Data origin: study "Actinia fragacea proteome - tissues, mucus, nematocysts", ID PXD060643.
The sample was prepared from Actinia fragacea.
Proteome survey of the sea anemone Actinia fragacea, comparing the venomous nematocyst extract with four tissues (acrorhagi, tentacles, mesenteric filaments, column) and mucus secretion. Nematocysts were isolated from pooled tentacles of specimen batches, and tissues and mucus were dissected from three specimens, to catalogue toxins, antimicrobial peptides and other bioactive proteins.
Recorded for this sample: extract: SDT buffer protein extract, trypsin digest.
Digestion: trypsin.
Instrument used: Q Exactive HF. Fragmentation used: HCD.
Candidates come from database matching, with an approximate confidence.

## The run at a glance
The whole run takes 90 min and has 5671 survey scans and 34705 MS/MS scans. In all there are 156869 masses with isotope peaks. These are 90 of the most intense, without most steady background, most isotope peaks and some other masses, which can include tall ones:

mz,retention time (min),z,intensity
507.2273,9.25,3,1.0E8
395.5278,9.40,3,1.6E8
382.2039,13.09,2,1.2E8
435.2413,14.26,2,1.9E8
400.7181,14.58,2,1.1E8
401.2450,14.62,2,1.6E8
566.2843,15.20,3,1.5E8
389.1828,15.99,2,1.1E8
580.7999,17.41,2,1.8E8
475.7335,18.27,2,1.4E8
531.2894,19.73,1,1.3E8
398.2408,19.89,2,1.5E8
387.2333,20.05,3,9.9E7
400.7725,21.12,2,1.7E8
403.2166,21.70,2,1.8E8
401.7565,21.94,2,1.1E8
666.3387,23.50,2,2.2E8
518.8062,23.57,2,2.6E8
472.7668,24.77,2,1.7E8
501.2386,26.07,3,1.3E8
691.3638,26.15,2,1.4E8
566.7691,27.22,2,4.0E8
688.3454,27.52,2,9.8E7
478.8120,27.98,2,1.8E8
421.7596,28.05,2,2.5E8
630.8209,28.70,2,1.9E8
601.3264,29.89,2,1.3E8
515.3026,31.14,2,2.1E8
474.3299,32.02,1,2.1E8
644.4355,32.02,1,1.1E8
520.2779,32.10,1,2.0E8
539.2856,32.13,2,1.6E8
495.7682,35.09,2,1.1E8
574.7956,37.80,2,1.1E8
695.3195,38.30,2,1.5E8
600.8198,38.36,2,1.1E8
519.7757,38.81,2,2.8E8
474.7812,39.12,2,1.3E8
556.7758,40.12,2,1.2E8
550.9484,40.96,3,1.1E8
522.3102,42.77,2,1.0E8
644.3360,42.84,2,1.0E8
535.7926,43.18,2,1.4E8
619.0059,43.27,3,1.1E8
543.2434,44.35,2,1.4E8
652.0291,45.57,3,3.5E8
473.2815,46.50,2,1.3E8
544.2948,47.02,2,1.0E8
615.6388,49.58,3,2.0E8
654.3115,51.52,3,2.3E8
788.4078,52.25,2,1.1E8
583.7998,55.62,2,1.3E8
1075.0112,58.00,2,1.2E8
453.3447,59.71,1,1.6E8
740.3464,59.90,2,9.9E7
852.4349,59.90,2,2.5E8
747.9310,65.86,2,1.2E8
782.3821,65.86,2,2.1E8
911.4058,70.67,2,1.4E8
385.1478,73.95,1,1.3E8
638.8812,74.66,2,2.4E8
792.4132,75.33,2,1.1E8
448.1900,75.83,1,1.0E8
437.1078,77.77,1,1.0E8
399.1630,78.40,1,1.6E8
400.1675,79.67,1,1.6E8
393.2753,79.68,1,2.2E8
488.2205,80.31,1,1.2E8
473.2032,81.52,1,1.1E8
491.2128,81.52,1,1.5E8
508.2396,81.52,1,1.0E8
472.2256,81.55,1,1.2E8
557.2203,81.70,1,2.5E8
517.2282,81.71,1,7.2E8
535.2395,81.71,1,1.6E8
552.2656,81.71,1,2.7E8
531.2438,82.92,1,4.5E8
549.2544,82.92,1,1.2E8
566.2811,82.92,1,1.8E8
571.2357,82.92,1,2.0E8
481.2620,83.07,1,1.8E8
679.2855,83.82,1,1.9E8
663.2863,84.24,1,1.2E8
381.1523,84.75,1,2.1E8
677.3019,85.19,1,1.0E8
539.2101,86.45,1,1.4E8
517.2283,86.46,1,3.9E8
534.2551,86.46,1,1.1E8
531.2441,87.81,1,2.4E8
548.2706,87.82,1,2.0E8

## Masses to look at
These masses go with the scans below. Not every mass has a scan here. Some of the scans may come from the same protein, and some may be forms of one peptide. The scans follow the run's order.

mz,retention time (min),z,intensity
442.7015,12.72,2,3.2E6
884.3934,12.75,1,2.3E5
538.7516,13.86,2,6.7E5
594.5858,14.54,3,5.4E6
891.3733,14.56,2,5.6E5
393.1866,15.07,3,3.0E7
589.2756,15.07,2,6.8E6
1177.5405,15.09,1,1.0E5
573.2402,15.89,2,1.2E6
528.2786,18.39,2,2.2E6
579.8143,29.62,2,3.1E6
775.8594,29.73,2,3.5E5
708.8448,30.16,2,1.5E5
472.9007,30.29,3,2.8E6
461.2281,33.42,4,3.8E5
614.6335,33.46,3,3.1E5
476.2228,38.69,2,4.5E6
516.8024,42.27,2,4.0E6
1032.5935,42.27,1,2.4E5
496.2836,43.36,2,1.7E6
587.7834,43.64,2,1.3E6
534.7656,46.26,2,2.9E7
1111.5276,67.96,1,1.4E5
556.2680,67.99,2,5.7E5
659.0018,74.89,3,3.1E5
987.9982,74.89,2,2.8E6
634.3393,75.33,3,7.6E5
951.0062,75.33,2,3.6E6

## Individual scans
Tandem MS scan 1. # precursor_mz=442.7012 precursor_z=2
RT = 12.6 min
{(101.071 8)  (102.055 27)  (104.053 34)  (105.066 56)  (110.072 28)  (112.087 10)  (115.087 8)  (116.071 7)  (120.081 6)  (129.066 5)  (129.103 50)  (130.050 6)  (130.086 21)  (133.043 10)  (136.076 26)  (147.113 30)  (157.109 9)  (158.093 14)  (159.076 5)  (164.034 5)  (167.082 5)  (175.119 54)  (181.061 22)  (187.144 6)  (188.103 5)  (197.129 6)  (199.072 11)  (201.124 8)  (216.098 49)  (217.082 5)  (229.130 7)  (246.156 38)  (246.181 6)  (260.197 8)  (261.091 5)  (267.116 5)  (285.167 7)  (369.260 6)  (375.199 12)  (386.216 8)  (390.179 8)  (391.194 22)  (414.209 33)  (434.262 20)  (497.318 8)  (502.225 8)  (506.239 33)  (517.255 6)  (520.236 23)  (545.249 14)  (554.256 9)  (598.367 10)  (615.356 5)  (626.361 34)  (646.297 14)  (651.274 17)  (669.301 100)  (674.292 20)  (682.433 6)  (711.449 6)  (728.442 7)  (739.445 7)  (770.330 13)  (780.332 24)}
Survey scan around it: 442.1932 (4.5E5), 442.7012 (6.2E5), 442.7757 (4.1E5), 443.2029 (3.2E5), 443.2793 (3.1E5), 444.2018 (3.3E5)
Candidates, best first: {"SQYMEAR": "99%"}
Protein: ZP domain-containing protein-like (LOC116286477, A0A6P8H8V9, Actinia tenebrosa)
Fragment ions:
- 175.119: y(1)
- 246.156: y(2)
- 375.199: y(3)
- 506.239: y(4)
- 669.301: y(5)
- 216.098: b(2)
- 157.109: y(1)-H2O
- 158.093: y(1)-NH3
- 229.130: y(2)-NH3
- 780.332: y(6)-NH3
- 390.179: y(6)-H2O++
- 199.072: b(2)-NH3
- 188.103: a(2)
- 101.071: Imm-Q
- 102.055: Imm-E
- 104.053: Imm-M
- 112.087: Imm-R-NH3
- 136.076: Imm-Y

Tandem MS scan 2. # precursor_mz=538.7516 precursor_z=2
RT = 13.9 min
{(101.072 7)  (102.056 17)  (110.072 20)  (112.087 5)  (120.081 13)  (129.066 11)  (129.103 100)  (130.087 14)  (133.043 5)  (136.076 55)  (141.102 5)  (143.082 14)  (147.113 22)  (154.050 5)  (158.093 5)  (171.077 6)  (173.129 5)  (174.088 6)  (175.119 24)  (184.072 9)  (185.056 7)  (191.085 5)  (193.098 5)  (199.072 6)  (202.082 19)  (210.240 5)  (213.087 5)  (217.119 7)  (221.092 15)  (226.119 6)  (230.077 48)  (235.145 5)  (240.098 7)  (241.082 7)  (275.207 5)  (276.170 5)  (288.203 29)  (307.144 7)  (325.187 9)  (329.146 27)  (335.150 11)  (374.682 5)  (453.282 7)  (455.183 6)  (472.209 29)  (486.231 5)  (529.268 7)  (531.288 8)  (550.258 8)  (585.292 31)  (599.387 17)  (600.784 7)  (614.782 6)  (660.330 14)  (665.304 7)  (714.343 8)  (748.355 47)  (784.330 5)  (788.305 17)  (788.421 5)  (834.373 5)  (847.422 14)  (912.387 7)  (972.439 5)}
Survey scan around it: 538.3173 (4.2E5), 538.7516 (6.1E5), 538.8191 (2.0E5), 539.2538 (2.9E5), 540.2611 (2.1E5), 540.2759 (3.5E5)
Candidates, best first: {"NDVYLHC(cam)R": "99%"}
Protein: ZP domain-containing protein-like (LOC116286477, A0A6P8H8V9, Actinia tenebrosa)
Fragment ions:
- 175.119: y(1)
- 335.150: y(2)
- 472.209: y(3)
- 585.292: y(4)
- 748.355: y(5)
- 374.682: y(5)++
- 847.422: y(6)
- 230.077: b(2)
- 329.146: b(3)
- 158.093: y(1)-NH3
- 455.183: y(3)-NH3
- 202.082: a(2)
- 110.072: Imm-H
- 112.087: Imm-R-NH3
- 133.043: Imm-C(cam)
- 136.076: Imm-Y

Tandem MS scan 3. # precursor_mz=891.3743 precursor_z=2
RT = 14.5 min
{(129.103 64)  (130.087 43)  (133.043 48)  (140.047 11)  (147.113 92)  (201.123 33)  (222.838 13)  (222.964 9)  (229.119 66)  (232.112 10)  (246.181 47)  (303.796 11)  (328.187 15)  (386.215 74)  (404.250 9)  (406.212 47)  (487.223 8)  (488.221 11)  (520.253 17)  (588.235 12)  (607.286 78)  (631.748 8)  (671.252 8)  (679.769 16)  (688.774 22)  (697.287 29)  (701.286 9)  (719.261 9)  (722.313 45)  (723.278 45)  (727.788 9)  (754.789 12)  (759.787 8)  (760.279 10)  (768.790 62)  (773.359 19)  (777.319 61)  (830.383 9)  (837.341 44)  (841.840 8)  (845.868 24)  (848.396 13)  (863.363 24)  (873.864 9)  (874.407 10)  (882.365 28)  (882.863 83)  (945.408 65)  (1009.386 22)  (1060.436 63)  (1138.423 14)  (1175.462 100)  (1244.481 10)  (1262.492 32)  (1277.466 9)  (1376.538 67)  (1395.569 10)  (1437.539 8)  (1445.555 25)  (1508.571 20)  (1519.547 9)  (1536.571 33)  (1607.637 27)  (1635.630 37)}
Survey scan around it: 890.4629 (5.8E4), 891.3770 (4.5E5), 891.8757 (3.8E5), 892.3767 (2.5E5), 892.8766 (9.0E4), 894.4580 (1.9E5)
Candidates, best first: {"VEVC(cam)REGDDN(deam)SNC(cam)VK": "99%"}
Protein: ZP domain-containing protein-like (LOC116286477, A0A6P8H8V9, Actinia tenebrosa)
Fragment ions:
- 147.113: y(1)
- 246.181: y(2)
- 406.212: y(3)
- 520.253: y(4)
- 607.286: y(5)
- 722.313: y(6)
- 837.341: y(7)
- 1009.386: y(9)
- 1138.423: y(10)
- 727.788: y(12)++
- 777.319: y(13)++
- 841.840: y(14)++
- 229.119: b(2)
- 328.187: b(3)
- 488.221: b(4)
- 773.359: b(6)
- 830.383: b(7)
- 945.408: b(8)
- 1060.436: b(9)
- 1175.462: b(10)
- 588.235: b(10)++
- 1262.492: b(11)
- 631.748: b(11)++
- 1376.538: b(12)
- 688.774: b(12)++
- 1536.571: b(13)
- 768.790: b(13)++
- 1635.630: b(14)
- 129.103: y(1)-H2O
- 130.087: y(1)-NH3
- 1437.539: y(12)-NH3
- 1244.481: b(11)-H2O
- 679.769: b(12)-H2O++
- 1519.547: b(13)-NH3
- 759.787: b(13)-H2O++
- 760.279: b(13)-NH3++
- 201.123: a(2)
- 1508.571: a(13)
- 1607.637: a(14)
- 882.365: precursor-H2O++
- 882.863: precursor-NH3++
- 133.043: Imm-C(cam)

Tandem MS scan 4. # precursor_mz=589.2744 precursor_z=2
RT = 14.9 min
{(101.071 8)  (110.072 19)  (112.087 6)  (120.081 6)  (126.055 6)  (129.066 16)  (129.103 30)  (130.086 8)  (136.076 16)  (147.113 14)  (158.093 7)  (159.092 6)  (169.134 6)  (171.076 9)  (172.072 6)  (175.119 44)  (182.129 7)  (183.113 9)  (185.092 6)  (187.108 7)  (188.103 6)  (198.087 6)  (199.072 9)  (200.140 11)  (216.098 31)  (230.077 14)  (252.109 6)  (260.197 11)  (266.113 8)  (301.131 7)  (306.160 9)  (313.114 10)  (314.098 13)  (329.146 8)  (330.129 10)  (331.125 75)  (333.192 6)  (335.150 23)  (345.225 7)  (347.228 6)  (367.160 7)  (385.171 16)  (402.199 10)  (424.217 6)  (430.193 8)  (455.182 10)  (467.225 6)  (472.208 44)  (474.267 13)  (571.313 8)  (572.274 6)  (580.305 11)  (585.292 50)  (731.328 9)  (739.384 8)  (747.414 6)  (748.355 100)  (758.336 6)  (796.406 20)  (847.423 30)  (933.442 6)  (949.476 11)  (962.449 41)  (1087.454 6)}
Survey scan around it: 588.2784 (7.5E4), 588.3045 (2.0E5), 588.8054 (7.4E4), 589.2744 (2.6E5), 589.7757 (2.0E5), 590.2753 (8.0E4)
Compared with scan 2, the neutral mass is about 101.05 Da heavier. The peaks in common include that scan's y(1), y(2), y(3), y(4), y(5) and y(6). Shifted by that mass: scan 2's b(2) to 331.125 (b(3) here), b(3) to 430.193 (b(4) here).
Candidates, best first: {"TNDVYLHC(cam)R": "99%"}
Protein: ZP domain-containing protein-like (LOC116286477, A0A6P8H8V9, Actinia tenebrosa)
Fragment ions:
- 175.119: y(1)
- 335.150: y(2)
- 472.208: y(3)
- 585.292: y(4)
- 748.355: y(5)
- 847.423: y(6)
- 424.217: y(6)++
- 962.449: y(7)
- 216.098: b(2)
- 331.125: b(3)
- 430.193: b(4)
- 158.093: y(1)-NH3
- 455.182: y(3)-NH3
- 731.328: y(5)-NH3
- 198.087: b(2)-H2O
- 199.072: b(2)-NH3
- 313.114: b(3)-H2O
- 314.098: b(3)-NH3
- 188.103: a(2)
- 402.199: a(4)
- 230.077: internal ND
- 329.146: internal NDV
- 110.072: Imm-H
- 112.087: Imm-R-NH3
- 136.076: Imm-Y

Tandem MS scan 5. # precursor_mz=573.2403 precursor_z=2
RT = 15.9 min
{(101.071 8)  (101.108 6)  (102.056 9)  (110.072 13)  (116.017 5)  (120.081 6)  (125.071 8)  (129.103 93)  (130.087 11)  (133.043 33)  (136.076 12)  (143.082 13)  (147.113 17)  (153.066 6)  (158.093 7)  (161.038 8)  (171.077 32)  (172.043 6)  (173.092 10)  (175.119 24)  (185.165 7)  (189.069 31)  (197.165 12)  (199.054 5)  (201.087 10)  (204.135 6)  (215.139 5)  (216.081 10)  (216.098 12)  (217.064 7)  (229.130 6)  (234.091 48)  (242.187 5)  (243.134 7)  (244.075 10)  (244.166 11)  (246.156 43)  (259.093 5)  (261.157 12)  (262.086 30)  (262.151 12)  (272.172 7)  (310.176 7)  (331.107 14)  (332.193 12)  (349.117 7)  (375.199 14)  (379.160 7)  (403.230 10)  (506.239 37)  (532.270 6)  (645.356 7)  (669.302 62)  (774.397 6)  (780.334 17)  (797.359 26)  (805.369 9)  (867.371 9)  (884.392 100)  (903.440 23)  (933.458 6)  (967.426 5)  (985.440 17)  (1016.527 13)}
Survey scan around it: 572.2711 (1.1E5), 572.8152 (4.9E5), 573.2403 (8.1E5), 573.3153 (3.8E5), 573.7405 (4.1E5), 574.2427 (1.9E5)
Against scan 1, the neutral mass is about 261.08 Da heavier. Recurring here: scan 1's y(1), y(2), y(3), y(4) and y(5).
Candidates, best first: {"C(cam)TSQYMEAR": "99%"}
Protein: ZP domain-containing protein-like (LOC116286477, A0A6P8H8V9, Actinia tenebrosa)
Fragment ions:
- 175.119: y(1)
- 246.156: y(2)
- 375.199: y(3)
- 506.239: y(4)
- 669.302: y(5)
- 797.359: y(6)
- 884.392: y(7)
- 985.440: y(8)
- 262.086: b(2)
- 349.117: b(3)
- 158.093: y(1)-NH3
- 229.130: y(2)-NH3
- 780.334: y(6)-NH3
- 867.371: y(7)-NH3
- 967.426: y(8)-H2O
- 244.075: b(2)-H2O
- 331.107: b(3)-H2O
- 133.043: a(1)
- 234.091: a(2)
- 173.092: internal EA-CO
- 201.087: internal EA
- 216.098: internal SQ
- 379.160: internal SQY
- 101.071: Imm-Q
- 102.056: Imm-E
- 136.076: Imm-Y

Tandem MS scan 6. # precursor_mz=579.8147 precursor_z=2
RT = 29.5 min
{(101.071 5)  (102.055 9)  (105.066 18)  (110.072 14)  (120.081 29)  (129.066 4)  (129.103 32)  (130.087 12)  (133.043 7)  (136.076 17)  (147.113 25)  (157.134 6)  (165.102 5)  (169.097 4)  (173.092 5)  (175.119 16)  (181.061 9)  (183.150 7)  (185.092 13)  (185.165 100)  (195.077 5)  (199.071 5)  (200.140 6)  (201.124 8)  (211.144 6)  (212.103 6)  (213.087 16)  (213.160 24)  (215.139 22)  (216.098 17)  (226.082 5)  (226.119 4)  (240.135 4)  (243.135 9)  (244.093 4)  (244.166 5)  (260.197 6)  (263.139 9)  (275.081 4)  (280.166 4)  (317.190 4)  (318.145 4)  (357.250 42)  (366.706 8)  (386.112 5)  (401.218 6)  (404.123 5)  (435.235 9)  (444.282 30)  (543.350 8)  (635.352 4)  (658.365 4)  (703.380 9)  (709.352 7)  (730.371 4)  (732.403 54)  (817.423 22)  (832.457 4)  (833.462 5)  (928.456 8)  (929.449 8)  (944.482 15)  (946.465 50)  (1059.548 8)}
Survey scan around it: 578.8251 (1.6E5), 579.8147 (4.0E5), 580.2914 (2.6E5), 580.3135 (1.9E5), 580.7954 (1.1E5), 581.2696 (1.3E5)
Candidates, best first: {"VIENC(cam)VSPLK": "99%"}
Protein: Uncharacterized protein LOC116300186 (LOC116300186, A0A6P8I8H0, Actinia tenebrosa)
Fragment ions:
- 147.113: y(1)
- 260.197: y(2)
- 357.250: y(3)
- 444.282: y(4)
- 543.350: y(5)
- 703.380: y(6)
- 817.423: y(7)
- 946.465: y(8)
- 1059.548: y(9)
- 213.160: b(2)
- 129.103: y(1)-H2O
- 130.087: y(1)-NH3
- 928.456: y(8)-H2O
- 185.165: a(2)
- 183.150: internal PL-CO
- 185.092: internal SP
- 211.144: internal PL
- 215.139: internal IE-CO
- 216.098: internal EN-CO
- 226.082: internal EN-H2O
- 243.135: internal IE
- 244.093: internal EN
- 275.081: internal NC(cam)
- 386.112: internal ENC(cam)-H2O
- 404.123: internal ENC(cam)
- 102.055: Imm-E
- 133.043: Imm-C(cam)

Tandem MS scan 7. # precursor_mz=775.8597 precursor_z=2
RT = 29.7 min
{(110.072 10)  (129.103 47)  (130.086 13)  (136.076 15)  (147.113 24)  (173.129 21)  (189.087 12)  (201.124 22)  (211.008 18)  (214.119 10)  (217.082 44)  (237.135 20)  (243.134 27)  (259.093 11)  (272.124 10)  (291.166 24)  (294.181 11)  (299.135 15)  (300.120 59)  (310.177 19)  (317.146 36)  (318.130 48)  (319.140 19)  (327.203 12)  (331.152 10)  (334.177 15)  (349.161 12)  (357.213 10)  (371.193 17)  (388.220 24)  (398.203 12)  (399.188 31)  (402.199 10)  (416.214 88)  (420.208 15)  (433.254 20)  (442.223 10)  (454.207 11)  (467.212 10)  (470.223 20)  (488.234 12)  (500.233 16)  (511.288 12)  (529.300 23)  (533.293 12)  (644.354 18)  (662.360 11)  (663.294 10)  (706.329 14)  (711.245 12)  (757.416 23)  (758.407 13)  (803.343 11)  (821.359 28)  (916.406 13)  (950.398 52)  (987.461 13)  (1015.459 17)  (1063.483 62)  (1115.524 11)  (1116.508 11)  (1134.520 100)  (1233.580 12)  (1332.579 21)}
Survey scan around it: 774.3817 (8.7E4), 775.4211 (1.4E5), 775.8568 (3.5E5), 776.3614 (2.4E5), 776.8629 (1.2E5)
Candidates, best first: {"TDTVALEDRNC(cam)GVT": "99%"}
Protein: ZP domain-containing protein-like (LOC116286477, A0A6P8H8V9, Actinia tenebrosa)
Fragment ions:
- 706.329: y(6)
- 821.359: y(7)
- 950.398: y(8)
- 1063.483: y(9)
- 1134.520: y(10)
- 1233.580: y(11)
- 217.082: b(2)
- 318.130: b(3)
- 488.234: b(5)
- 1115.524: b(10)
- 1332.579: b(12)
- 201.124: y(2)-H2O
- 803.343: y(7)-H2O
- 1116.508: y(10)-H2O
- 300.120: b(3)-H2O
- 399.188: b(4)-H2O
- 470.223: b(5)-H2O
- 189.087: a(2)
- 243.134: internal LE

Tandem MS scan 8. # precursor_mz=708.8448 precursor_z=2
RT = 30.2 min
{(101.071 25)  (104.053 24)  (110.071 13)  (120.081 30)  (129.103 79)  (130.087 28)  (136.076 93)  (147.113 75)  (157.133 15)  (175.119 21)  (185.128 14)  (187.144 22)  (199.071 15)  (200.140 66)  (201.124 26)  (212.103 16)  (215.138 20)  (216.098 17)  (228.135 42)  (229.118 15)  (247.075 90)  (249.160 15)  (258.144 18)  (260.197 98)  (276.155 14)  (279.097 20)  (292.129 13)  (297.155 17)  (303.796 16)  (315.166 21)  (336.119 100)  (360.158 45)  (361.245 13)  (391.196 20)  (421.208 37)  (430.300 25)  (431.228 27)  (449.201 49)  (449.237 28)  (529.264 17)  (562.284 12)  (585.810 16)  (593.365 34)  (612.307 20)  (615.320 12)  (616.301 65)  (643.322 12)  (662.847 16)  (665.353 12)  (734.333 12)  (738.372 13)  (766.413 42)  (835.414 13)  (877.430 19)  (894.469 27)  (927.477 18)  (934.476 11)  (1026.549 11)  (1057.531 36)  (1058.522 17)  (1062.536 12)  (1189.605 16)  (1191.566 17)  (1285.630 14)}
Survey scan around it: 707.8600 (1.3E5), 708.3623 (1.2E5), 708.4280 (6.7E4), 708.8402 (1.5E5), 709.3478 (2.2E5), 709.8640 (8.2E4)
Candidates, best first: {"MDLYQTNKFEK": "99%"}
Protein: ZP domain-containing protein-like (LOC116286477, A0A6P8H8V9, Actinia tenebrosa)
Fragment ions:
- 147.113: y(1)
- 276.155: y(2)
- 665.353: y(5)
- 766.413: y(6)
- 894.469: y(7)
- 1057.531: y(8)
- 529.264: y(8)++
- 585.810: y(9)++
- 1285.630: y(10)
- 643.322: y(10)++
- 247.075: b(2)
- 360.158: b(3)
- 129.103: y(1)-H2O
- 130.087: y(1)-NH3
- 258.144: y(2)-H2O
- 877.430: y(7)-NH3
- 101.071: Imm-Q
- 104.053: Imm-M
- 120.081: Imm-F
- 136.076: Imm-Y

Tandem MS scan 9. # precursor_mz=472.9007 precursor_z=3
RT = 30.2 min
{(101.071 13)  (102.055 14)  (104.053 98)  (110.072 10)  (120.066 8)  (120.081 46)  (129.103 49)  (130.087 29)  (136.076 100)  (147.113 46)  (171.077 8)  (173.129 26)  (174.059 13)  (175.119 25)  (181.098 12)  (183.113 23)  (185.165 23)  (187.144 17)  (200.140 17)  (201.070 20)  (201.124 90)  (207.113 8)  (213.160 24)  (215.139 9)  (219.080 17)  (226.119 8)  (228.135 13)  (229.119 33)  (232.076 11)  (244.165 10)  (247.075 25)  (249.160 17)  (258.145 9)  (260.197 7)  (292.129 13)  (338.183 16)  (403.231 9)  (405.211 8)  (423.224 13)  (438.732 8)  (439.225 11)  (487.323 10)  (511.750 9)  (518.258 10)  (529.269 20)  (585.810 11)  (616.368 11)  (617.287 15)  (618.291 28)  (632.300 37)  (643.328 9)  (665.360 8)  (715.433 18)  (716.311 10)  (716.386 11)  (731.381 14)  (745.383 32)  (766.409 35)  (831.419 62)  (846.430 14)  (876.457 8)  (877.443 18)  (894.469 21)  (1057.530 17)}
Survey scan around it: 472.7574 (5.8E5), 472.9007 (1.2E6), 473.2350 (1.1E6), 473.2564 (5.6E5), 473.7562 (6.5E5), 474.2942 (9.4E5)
The same neutral mass as scan 8, at another charge and at about the same time. Shared peaks include scan 8's y(1), y(5), y(6), y(7), y(8), y(8)++, y(9)++ and y(10)++.
Candidates, best first: {"MDLYQTNKFEK": "99%"}
Protein: ZP domain-containing protein-like (LOC116286477, A0A6P8H8V9, Actinia tenebrosa)
Fragment ions:
- 147.113: y(1)
- 423.224: y(3)
- 665.360: y(5)
- 766.409: y(6)
- 894.469: y(7)
- 1057.530: y(8)
- 529.269: y(8)++
- 585.810: y(9)++
- 643.328: y(10)++
- 247.075: b(2)
- 129.103: y(1)-H2O
- 130.087: y(1)-NH3
- 258.145: y(2)-H2O
- 405.211: y(3)-H2O
- 876.457: y(7)-H2O
- 877.443: y(7)-NH3
- 438.732: y(7)-H2O++
- 439.225: y(7)-NH3++
- 219.080: a(2)
- 201.124: internal DL-CO
- 229.119: internal DL
- 292.129: internal YQ
- 101.071: Imm-Q
- 102.055: Imm-E
- 104.053: Imm-M
- 120.081: Imm-F
- 136.076: Imm-Y

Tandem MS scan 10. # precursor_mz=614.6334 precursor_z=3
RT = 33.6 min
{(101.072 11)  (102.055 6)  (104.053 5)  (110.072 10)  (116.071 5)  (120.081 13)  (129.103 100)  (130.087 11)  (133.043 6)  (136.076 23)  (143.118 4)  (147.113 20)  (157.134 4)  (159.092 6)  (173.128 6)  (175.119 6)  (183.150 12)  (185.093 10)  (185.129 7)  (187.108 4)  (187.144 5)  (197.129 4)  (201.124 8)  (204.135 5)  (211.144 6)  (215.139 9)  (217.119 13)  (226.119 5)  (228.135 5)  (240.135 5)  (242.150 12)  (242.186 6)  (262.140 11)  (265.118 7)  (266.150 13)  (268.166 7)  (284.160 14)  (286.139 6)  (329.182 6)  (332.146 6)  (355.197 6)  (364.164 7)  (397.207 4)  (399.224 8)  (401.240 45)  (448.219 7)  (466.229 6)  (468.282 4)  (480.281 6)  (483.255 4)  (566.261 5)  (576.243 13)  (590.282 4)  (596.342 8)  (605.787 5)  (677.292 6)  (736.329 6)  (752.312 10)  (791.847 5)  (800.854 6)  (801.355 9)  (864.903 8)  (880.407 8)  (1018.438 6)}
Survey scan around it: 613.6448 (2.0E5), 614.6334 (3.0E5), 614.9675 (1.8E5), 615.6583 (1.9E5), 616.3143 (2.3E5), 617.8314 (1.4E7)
Candidates, best first: {"IKEYEDAIKTEMEDK": "99%"}
Protein: Uncharacterized protein LOC116300186 (LOC116300186, A0A6P8I8H0, Actinia tenebrosa)
Fragment ions:
- 147.113: y(1)
- 262.140: y(2)
- 752.312: y(6)
- 880.407: y(7)
- 590.282: y(10)++
- 736.329: y(12)++
- 800.854: y(13)++
- 864.903: y(14)++
- 242.186: b(2)
- 129.103: y(1)-H2O
- 130.087: y(1)-NH3
- 791.847: y(13)-H2O++
- 102.055: Imm-E
- 104.053: Imm-M
- 136.076: Imm-Y
- 801.355: y(13)++ isotope

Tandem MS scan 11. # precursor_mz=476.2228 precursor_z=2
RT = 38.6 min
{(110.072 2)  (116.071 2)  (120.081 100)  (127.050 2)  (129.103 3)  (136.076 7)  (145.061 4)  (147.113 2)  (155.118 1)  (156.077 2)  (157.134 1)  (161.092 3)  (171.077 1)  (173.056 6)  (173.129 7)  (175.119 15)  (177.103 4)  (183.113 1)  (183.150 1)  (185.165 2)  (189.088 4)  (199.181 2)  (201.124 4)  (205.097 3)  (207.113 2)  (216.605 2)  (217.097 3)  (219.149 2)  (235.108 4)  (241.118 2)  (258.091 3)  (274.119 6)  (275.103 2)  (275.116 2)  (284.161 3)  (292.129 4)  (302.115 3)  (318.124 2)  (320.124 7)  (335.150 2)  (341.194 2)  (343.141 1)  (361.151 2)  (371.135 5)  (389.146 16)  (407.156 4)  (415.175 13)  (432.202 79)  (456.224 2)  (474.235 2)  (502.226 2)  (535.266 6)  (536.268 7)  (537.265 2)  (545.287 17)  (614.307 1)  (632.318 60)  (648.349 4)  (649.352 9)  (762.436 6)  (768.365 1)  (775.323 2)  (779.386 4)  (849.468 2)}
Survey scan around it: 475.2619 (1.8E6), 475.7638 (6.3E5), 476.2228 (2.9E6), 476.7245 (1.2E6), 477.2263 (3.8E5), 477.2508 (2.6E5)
Candidates, best first: {"DGFSIPC(cam)R": "99%"}
Protein: Uncharacterized protein LOC116300186 (LOC116300186, A0A6P8I8H0, Actinia tenebrosa)
Fragment ions:
- 175.119: y(1)
- 335.150: y(2)
- 432.202: y(3)
- 545.287: y(4)
- 632.318: y(5)
- 779.386: y(6)
- 173.056: b(2)
- 320.124: b(3)
- 407.156: b(4)
- 318.124: y(2)-NH3
- 415.175: y(3)-NH3
- 614.307: y(5)-H2O
- 302.115: b(3)-H2O
- 389.146: b(4)-H2O
- 502.226: b(5)-H2O
- 145.061: a(2)
- 292.129: a(3)
- 173.129: internal SI-CO
- 177.103: internal GF-CO
- 183.113: internal SI-H2O
- 201.124: internal SI
- 205.097: internal GF
- 207.113: internal FS-CO
- 217.097: internal FS-H2O
- 235.108: internal FS
- 258.091: internal PC(cam)
- 120.081: Imm-F

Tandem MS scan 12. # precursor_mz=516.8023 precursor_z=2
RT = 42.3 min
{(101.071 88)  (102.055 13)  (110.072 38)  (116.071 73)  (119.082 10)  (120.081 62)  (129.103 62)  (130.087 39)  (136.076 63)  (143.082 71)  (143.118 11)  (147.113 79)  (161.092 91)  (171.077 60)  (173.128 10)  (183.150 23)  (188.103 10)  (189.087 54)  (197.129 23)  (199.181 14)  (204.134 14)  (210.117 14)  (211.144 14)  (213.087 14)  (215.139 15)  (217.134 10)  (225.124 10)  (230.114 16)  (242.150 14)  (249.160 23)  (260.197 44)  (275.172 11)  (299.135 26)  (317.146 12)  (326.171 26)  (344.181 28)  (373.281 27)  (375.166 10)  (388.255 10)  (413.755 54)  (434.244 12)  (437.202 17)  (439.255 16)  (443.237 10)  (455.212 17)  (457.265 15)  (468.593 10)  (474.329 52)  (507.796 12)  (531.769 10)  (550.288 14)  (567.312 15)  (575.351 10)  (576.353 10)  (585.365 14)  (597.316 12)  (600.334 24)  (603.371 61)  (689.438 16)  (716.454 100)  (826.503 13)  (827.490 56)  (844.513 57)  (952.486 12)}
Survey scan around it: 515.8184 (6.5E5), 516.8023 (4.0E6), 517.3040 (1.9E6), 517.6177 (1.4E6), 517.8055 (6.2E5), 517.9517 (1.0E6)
Candidates, best first: {"STQLETLLK": "99%"}
Protein: Uncharacterized protein LOC116300186 (LOC116300186, A0A6P8I8H0, Actinia tenebrosa)
Fragment ions:
- 147.113: y(1)
- 260.197: y(2)
- 373.281: y(3)
- 474.329: y(4)
- 603.371: y(5)
- 716.454: y(6)
- 844.513: y(7)
- 189.087: b(2)
- 317.146: b(3)
- 129.103: y(1)-H2O
- 130.087: y(1)-NH3
- 585.365: y(5)-H2O
- 826.503: y(7)-H2O
- 827.490: y(7)-NH3
- 413.755: y(7)-H2O++
- 171.077: b(2)-H2O
- 299.135: b(3)-H2O
- 161.092: a(2)
- 507.796: precursor-H2O++
- 197.129: internal TL-H2O
- 215.139: internal TL
- 230.114: internal TQ
- 242.150: internal QL
- 326.171: internal LET-H2O
- 344.181: internal LET
- 457.265: internal LETL
- 101.071: Imm-Q
- 102.055: Imm-E

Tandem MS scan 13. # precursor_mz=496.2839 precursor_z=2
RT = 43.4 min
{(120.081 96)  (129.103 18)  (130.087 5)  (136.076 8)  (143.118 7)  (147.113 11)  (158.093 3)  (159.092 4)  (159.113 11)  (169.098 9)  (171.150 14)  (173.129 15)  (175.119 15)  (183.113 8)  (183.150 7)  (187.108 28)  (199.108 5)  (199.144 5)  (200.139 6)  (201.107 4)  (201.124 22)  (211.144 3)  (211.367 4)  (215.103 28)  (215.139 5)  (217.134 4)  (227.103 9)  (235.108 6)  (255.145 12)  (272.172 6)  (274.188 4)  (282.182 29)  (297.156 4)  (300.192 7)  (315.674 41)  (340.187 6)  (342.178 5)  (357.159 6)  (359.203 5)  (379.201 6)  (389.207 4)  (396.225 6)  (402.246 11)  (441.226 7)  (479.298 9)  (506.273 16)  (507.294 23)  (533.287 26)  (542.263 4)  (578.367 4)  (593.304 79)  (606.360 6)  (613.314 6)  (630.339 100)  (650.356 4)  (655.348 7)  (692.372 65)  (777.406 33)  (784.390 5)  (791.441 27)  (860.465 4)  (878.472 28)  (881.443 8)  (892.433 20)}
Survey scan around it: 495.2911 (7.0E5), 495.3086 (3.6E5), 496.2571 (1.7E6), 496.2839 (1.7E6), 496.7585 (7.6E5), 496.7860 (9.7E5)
Candidates, best first: {"LSVVSFSPR": "99%"}
Protein: ZP domain-containing protein-like (LOC116286477, A0A6P8H8V9, Actinia tenebrosa)
Fragment ions:
- 175.119: y(1)
- 272.172: y(2)
- 359.203: y(3)
- 506.273: y(4)
- 593.304: y(5)
- 297.156: y(5)++
- 692.372: y(6)
- 791.441: y(7)
- 396.225: y(7)++
- 878.472: y(8)
- 201.124: b(2)
- 300.192: b(3)
- 158.093: y(1)-NH3
- 255.145: y(2)-NH3
- 342.178: y(3)-NH3
- 860.465: y(8)-H2O
- 183.113: b(2)-H2O
- 282.182: b(3)-H2O
- 173.129: a(2)
- 159.113: internal SV-CO
- 169.098: internal SV-H2O
- 171.150: internal VV-CO
- 187.108: internal SV
- 199.144: internal VV
- 235.108: internal SF
- 120.081: Imm-F

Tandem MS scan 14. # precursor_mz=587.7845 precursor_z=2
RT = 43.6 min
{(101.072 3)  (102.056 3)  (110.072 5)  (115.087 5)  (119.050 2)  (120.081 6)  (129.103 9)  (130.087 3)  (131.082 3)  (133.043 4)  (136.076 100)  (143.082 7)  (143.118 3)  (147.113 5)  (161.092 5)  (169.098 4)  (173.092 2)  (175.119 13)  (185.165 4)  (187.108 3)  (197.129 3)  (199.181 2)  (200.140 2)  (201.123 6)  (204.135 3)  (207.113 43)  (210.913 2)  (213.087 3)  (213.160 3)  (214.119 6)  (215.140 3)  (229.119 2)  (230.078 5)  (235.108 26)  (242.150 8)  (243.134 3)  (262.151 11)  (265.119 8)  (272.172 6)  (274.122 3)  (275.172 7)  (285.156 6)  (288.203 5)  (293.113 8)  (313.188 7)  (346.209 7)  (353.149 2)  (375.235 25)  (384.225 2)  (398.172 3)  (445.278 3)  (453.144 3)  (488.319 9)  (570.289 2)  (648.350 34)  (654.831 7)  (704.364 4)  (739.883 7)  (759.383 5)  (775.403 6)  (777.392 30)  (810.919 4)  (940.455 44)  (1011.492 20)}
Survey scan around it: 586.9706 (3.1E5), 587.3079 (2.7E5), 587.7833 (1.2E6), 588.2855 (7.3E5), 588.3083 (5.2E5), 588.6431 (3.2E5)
Candidates, best first: {"YAYEC(cam)LISR": "99%"}
Protein: Uncharacterized protein LOC116300186 (LOC116300186, A0A6P8I8H0, Actinia tenebrosa)
Fragment ions:
- 175.119: y(1)
- 262.151: y(2)
- 375.235: y(3)
- 488.319: y(4)
- 648.350: y(5)
- 777.392: y(6)
- 940.455: y(7)
- 1011.492: y(8)
- 235.108: b(2)
- 398.172: b(3)
- 759.383: y(6)-H2O
- 207.113: a(2)
- 201.123: internal IS
- 265.119: internal YE-CO
- 274.122: internal C(cam)L
- 293.113: internal YE
- 453.144: internal YEC(cam)
- 102.056: Imm-E
- 133.043: Imm-C(cam)
- 136.076: Imm-Y

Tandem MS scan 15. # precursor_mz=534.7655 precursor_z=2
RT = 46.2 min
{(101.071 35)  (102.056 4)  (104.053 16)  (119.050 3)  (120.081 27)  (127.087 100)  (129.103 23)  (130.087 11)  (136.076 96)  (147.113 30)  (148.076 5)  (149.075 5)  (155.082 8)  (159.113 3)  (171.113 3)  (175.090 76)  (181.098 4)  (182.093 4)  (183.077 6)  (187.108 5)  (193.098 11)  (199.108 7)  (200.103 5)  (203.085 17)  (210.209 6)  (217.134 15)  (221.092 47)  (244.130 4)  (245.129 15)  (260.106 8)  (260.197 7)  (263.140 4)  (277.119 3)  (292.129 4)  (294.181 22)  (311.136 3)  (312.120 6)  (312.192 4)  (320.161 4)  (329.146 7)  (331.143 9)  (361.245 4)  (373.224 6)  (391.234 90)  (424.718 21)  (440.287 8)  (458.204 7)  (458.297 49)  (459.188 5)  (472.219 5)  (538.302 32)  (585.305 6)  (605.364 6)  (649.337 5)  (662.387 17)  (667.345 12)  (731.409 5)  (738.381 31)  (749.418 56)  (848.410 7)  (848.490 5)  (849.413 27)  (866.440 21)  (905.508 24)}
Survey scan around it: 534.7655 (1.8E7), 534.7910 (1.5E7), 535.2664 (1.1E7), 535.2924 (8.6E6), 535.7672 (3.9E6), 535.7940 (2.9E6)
Candidates, best first: {"AMQAEFPFK": "99%"}
Protein: ZP domain-containing protein-like (LOC116286477, A0A6P8H8V9, Actinia tenebrosa)
Fragment ions:
- 147.113: y(1)
- 294.181: y(2)
- 391.234: y(3)
- 538.302: y(4)
- 667.345: y(5)
- 738.381: y(6)
- 866.440: y(7)
- 203.085: b(2)
- 331.143: b(3)
- 129.103: y(1)-H2O
- 130.087: y(1)-NH3
- 373.224: y(3)-H2O
- 649.337: y(5)-H2O
- 849.413: y(7)-NH3
- 424.718: y(7)-H2O++
- 175.090: a(2)
- 311.136: internal QAE-H2O
- 329.146: internal QAE
- 101.071: Imm-Q
- 102.056: Imm-E
- 104.053: Imm-M
- 120.081: Imm-F
Probable co-eluting peptide: YGVSGFPTIK (2+), giving b(2) 221.092, y(2) 260.197, b(3) 320.161, y(3) 361.245, y(4) 458.297, y(5) 605.364, y(6) 662.387, y(7) 749.418, y(8) 848.490, y(9) 905.508

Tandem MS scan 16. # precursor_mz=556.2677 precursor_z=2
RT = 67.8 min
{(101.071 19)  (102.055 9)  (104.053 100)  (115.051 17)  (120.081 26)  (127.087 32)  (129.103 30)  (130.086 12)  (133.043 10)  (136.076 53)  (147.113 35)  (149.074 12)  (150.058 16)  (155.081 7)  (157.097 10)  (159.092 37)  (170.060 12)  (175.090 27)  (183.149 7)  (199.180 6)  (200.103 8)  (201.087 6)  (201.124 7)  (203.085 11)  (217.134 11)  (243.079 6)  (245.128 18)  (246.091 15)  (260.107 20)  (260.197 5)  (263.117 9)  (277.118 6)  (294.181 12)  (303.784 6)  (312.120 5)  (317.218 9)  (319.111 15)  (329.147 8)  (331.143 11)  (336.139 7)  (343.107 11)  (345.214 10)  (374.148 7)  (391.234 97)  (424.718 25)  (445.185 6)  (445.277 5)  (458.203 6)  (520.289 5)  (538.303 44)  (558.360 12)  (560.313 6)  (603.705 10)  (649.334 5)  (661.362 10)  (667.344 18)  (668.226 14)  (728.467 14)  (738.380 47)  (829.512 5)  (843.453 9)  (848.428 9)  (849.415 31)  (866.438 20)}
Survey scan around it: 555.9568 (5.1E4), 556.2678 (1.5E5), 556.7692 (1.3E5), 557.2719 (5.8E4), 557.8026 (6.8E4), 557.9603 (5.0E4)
Compared with scan 15, this peptide measures about 43.00 Da heavier. Shared peaks include scan 15's y(1), y(2), y(3), y(4), y(5), y(6) and y(7). Moved by the same mass: scan 15's b(2) to 246.091, b(3) to 374.148.
Candidates, best first: {"(carb)-AMQAEFPFK": "90%"}
Protein: ZP domain-containing protein-like (LOC116286477, A0A6P8H8V9, Actinia tenebrosa)
Fragment ions:
- 147.113: y(1)
- 294.181: y(2)
- 391.234: y(3)
- 538.303: y(4)
- 667.344: y(5)
- 738.380: y(6)
- 866.438: y(7)
- 115.051: b(1)
- 246.091: b(2)
- 374.148: b(3)
- 445.185: b(4)
- 129.103: y(1)-H2O
- 130.086: y(1)-NH3
- 520.289: y(4)-H2O
- 649.334: y(5)-H2O
- 848.428: y(7)-H2O
- 849.415: y(7)-NH3
- 424.718: y(7)-H2O++
- 200.103: internal QA
- 201.087: internal AE
- 217.134: internal FP-CO
- 245.128: internal FP
- 260.107: internal MQ
- 277.118: internal EF
- 329.147: internal QAE
- 331.143: internal MQA
- 101.071: Imm-Q
- 102.055: Imm-E
- 104.053: Imm-M
- 120.081: Imm-F

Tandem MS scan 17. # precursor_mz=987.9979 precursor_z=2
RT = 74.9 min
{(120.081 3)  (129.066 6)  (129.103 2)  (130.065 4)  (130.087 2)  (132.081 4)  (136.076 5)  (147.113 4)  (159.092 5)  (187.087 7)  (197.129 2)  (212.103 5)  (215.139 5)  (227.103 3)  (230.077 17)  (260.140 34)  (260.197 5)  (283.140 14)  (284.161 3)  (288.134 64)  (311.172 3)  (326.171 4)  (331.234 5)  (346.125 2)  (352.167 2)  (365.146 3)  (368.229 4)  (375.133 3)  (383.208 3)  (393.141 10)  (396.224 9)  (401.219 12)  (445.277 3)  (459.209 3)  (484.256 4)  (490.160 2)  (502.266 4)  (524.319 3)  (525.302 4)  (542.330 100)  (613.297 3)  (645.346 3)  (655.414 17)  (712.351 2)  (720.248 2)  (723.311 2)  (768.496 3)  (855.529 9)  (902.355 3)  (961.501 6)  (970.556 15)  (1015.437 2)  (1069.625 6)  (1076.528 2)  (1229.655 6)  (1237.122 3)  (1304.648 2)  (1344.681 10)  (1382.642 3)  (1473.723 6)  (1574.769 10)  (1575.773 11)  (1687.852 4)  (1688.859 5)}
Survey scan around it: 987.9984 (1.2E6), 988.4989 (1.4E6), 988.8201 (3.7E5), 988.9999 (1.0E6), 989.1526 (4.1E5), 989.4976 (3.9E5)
Candidates, best first: {"TWLTEDC(cam)VDSIIPNALK": "99%"}
Protein: Uncharacterized protein LOC116300186 (LOC116300186, A0A6P8I8H0, Actinia tenebrosa)
Fragment ions:
- 147.113: y(1)
- 260.197: y(2)
- 331.234: y(3)
- 445.277: y(4)
- 542.330: y(5)
- 655.414: y(6)
- 768.496: y(7)
- 855.529: y(8)
- 970.556: y(9)
- 1069.625: y(10)
- 1229.655: y(11)
- 1344.681: y(12)
- 1473.723: y(13)
- 1574.769: y(14)
- 1687.852: y(15)
- 288.134: b(2)
- 401.219: b(3)
- 502.266: b(4)
- 129.103: y(1)-H2O
- 130.087: y(1)-NH3
- 525.302: y(5)-NH3
- 383.208: b(3)-H2O
- 484.256: b(4)-H2O
- 613.297: b(5)-H2O
- 260.140: a(2)
- 197.129: internal LT-H2O
- 212.103: internal PN
- 215.139: internal LT
- 283.140: internal PNA
- 346.125: internal TED
- 375.133: internal DC(cam)V
- 396.224: internal IPNA
- 459.209: internal LTED
- 490.160: internal DC(cam)VD
- 159.092: Imm-W
- 1575.773: y(14) isotope
- 1688.859: y(15) isotope

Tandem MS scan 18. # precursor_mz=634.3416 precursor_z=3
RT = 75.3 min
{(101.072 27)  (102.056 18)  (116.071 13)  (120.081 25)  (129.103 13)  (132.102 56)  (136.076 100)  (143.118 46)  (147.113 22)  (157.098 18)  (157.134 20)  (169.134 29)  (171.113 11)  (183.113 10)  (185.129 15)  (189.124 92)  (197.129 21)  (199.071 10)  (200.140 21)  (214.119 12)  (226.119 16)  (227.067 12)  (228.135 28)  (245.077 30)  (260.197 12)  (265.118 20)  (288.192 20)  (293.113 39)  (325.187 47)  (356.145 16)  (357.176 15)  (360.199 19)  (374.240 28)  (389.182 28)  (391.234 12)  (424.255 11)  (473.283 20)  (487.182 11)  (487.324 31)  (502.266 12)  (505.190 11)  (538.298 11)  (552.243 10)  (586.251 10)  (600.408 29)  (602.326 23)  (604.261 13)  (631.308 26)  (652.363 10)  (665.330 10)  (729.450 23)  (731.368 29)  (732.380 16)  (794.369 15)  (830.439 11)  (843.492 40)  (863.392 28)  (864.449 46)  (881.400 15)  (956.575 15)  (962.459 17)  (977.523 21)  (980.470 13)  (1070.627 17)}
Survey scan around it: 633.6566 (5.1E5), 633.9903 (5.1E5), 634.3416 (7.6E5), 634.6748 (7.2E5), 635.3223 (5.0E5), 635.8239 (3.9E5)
Candidates, best first: {"EDYPVQVNLNELLNIK": "99%"}
Protein: ZP domain-containing protein-like (LOC116286477, A0A6P8H8V9, Actinia tenebrosa)
Fragment ions:
- 147.113: y(1)
- 260.197: y(2)
- 374.240: y(3)
- 487.324: y(4)
- 600.408: y(5)
- 729.450: y(6)
- 843.492: y(7)
- 956.575: y(8)
- 1070.627: y(9)
- 245.077: b(2)
- 505.190: b(4)
- 604.261: b(5)
- 129.103: y(1)-H2O
- 227.067: b(2)-H2O
- 487.182: b(4)-H2O
- 586.251: b(5)-H2O
- 102.056: a(1)
- 325.187: internal PVQ
- 357.176: internal LNE
- 424.255: internal PVQV
- 538.298: internal PVQVN
- 101.072: Imm-Q
- 136.076: Imm-Y

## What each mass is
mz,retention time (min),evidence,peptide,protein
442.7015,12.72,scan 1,SQYMEAR,ZP domain-containing protein-like (A0A6P8H8V9)
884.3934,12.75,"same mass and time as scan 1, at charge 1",SQYMEAR,ZP domain-containing protein-like (A0A6P8H8V9)
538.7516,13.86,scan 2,NDVYLHC(cam)R,ZP domain-containing protein-like (A0A6P8H8V9)
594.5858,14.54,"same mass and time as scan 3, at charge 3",VEVC(cam)REGDDN(deam)SNC(cam)VK,ZP domain-containing protein-like (A0A6P8H8V9)
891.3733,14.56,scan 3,VEVC(cam)REGDDN(deam)SNC(cam)VK,ZP domain-containing protein-like (A0A6P8H8V9)
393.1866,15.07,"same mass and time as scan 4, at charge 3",TNDVYLHC(cam)R,ZP domain-containing protein-like (A0A6P8H8V9)
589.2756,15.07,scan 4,TNDVYLHC(cam)R,ZP domain-containing protein-like (A0A6P8H8V9)
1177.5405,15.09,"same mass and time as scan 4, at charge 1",TNDVYLHC(cam)R,ZP domain-containing protein-like (A0A6P8H8V9)
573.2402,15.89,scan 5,C(cam)TSQYMEAR,ZP domain-containing protein-like (A0A6P8H8V9)
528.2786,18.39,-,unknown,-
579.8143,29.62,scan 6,VIENC(cam)VSPLK,Uncharacterized protein LOC116300186 (A0A6P8I8H0)
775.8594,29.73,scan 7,TDTVALEDRNC(cam)GVT,ZP domain-containing protein-like (A0A6P8H8V9)
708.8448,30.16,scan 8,MDLYQTNKFEK,ZP domain-containing protein-like (A0A6P8H8V9)
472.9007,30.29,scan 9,MDLYQTNKFEK,ZP domain-containing protein-like (A0A6P8H8V9)
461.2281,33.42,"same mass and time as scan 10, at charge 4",IKEYEDAIKTEMEDK,Uncharacterized protein LOC116300186 (A0A6P8I8H0)
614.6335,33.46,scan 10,IKEYEDAIKTEMEDK,Uncharacterized protein LOC116300186 (A0A6P8I8H0)
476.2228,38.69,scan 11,DGFSIPC(cam)R,Uncharacterized protein LOC116300186 (A0A6P8I8H0)
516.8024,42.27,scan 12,STQLETLLK,Uncharacterized protein LOC116300186 (A0A6P8I8H0)
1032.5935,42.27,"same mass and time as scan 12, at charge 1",STQLETLLK,Uncharacterized protein LOC116300186 (A0A6P8I8H0)
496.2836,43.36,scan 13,LSVVSFSPR,ZP domain-containing protein-like (A0A6P8H8V9)
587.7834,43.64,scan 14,YAYEC(cam)LISR,Uncharacterized protein LOC116300186 (A0A6P8I8H0)
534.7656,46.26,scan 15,AMQAEFPFK,ZP domain-containing protein-like (A0A6P8H8V9)
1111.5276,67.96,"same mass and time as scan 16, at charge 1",(carb)-AMQAEFPFK,ZP domain-containing protein-like (A0A6P8H8V9)
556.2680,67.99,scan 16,(carb)-AMQAEFPFK,ZP domain-containing protein-like (A0A6P8H8V9)
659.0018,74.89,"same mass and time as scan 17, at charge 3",TWLTEDC(cam)VDSIIPNALK,Uncharacterized protein LOC116300186 (A0A6P8I8H0)
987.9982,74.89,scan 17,TWLTEDC(cam)VDSIIPNALK,Uncharacterized protein LOC116300186 (A0A6P8I8H0)
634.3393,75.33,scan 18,EDYPVQVNLNELLNIK,ZP domain-containing protein-like (A0A6P8H8V9)
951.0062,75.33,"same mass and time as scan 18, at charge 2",EDYPVQVNLNELLNIK,ZP domain-containing protein-like (A0A6P8H8V9)

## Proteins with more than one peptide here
- Scans 1, 2, 3, 4, 5, 7, 8, 9, 13, 15, 16 and 18: 10 peptides of ZP domain-containing protein-like (LOC116286477, A0A6P8H8V9, Actinia tenebrosa). These scans cover residues 53-61, 72-85, 134-142, 151-159, 177-187, 190-205 and 275-298 of its 392 residues.
- Scans 6, 10, 11, 12, 14 and 17: 6 peptides of Uncharacterized protein LOC116300186 (LOC116300186, A0A6P8I8H0, Actinia tenebrosa). These scans cover residues 254-262, 358-372, 402-418, 436-454 and 514-521 of its 626 residues.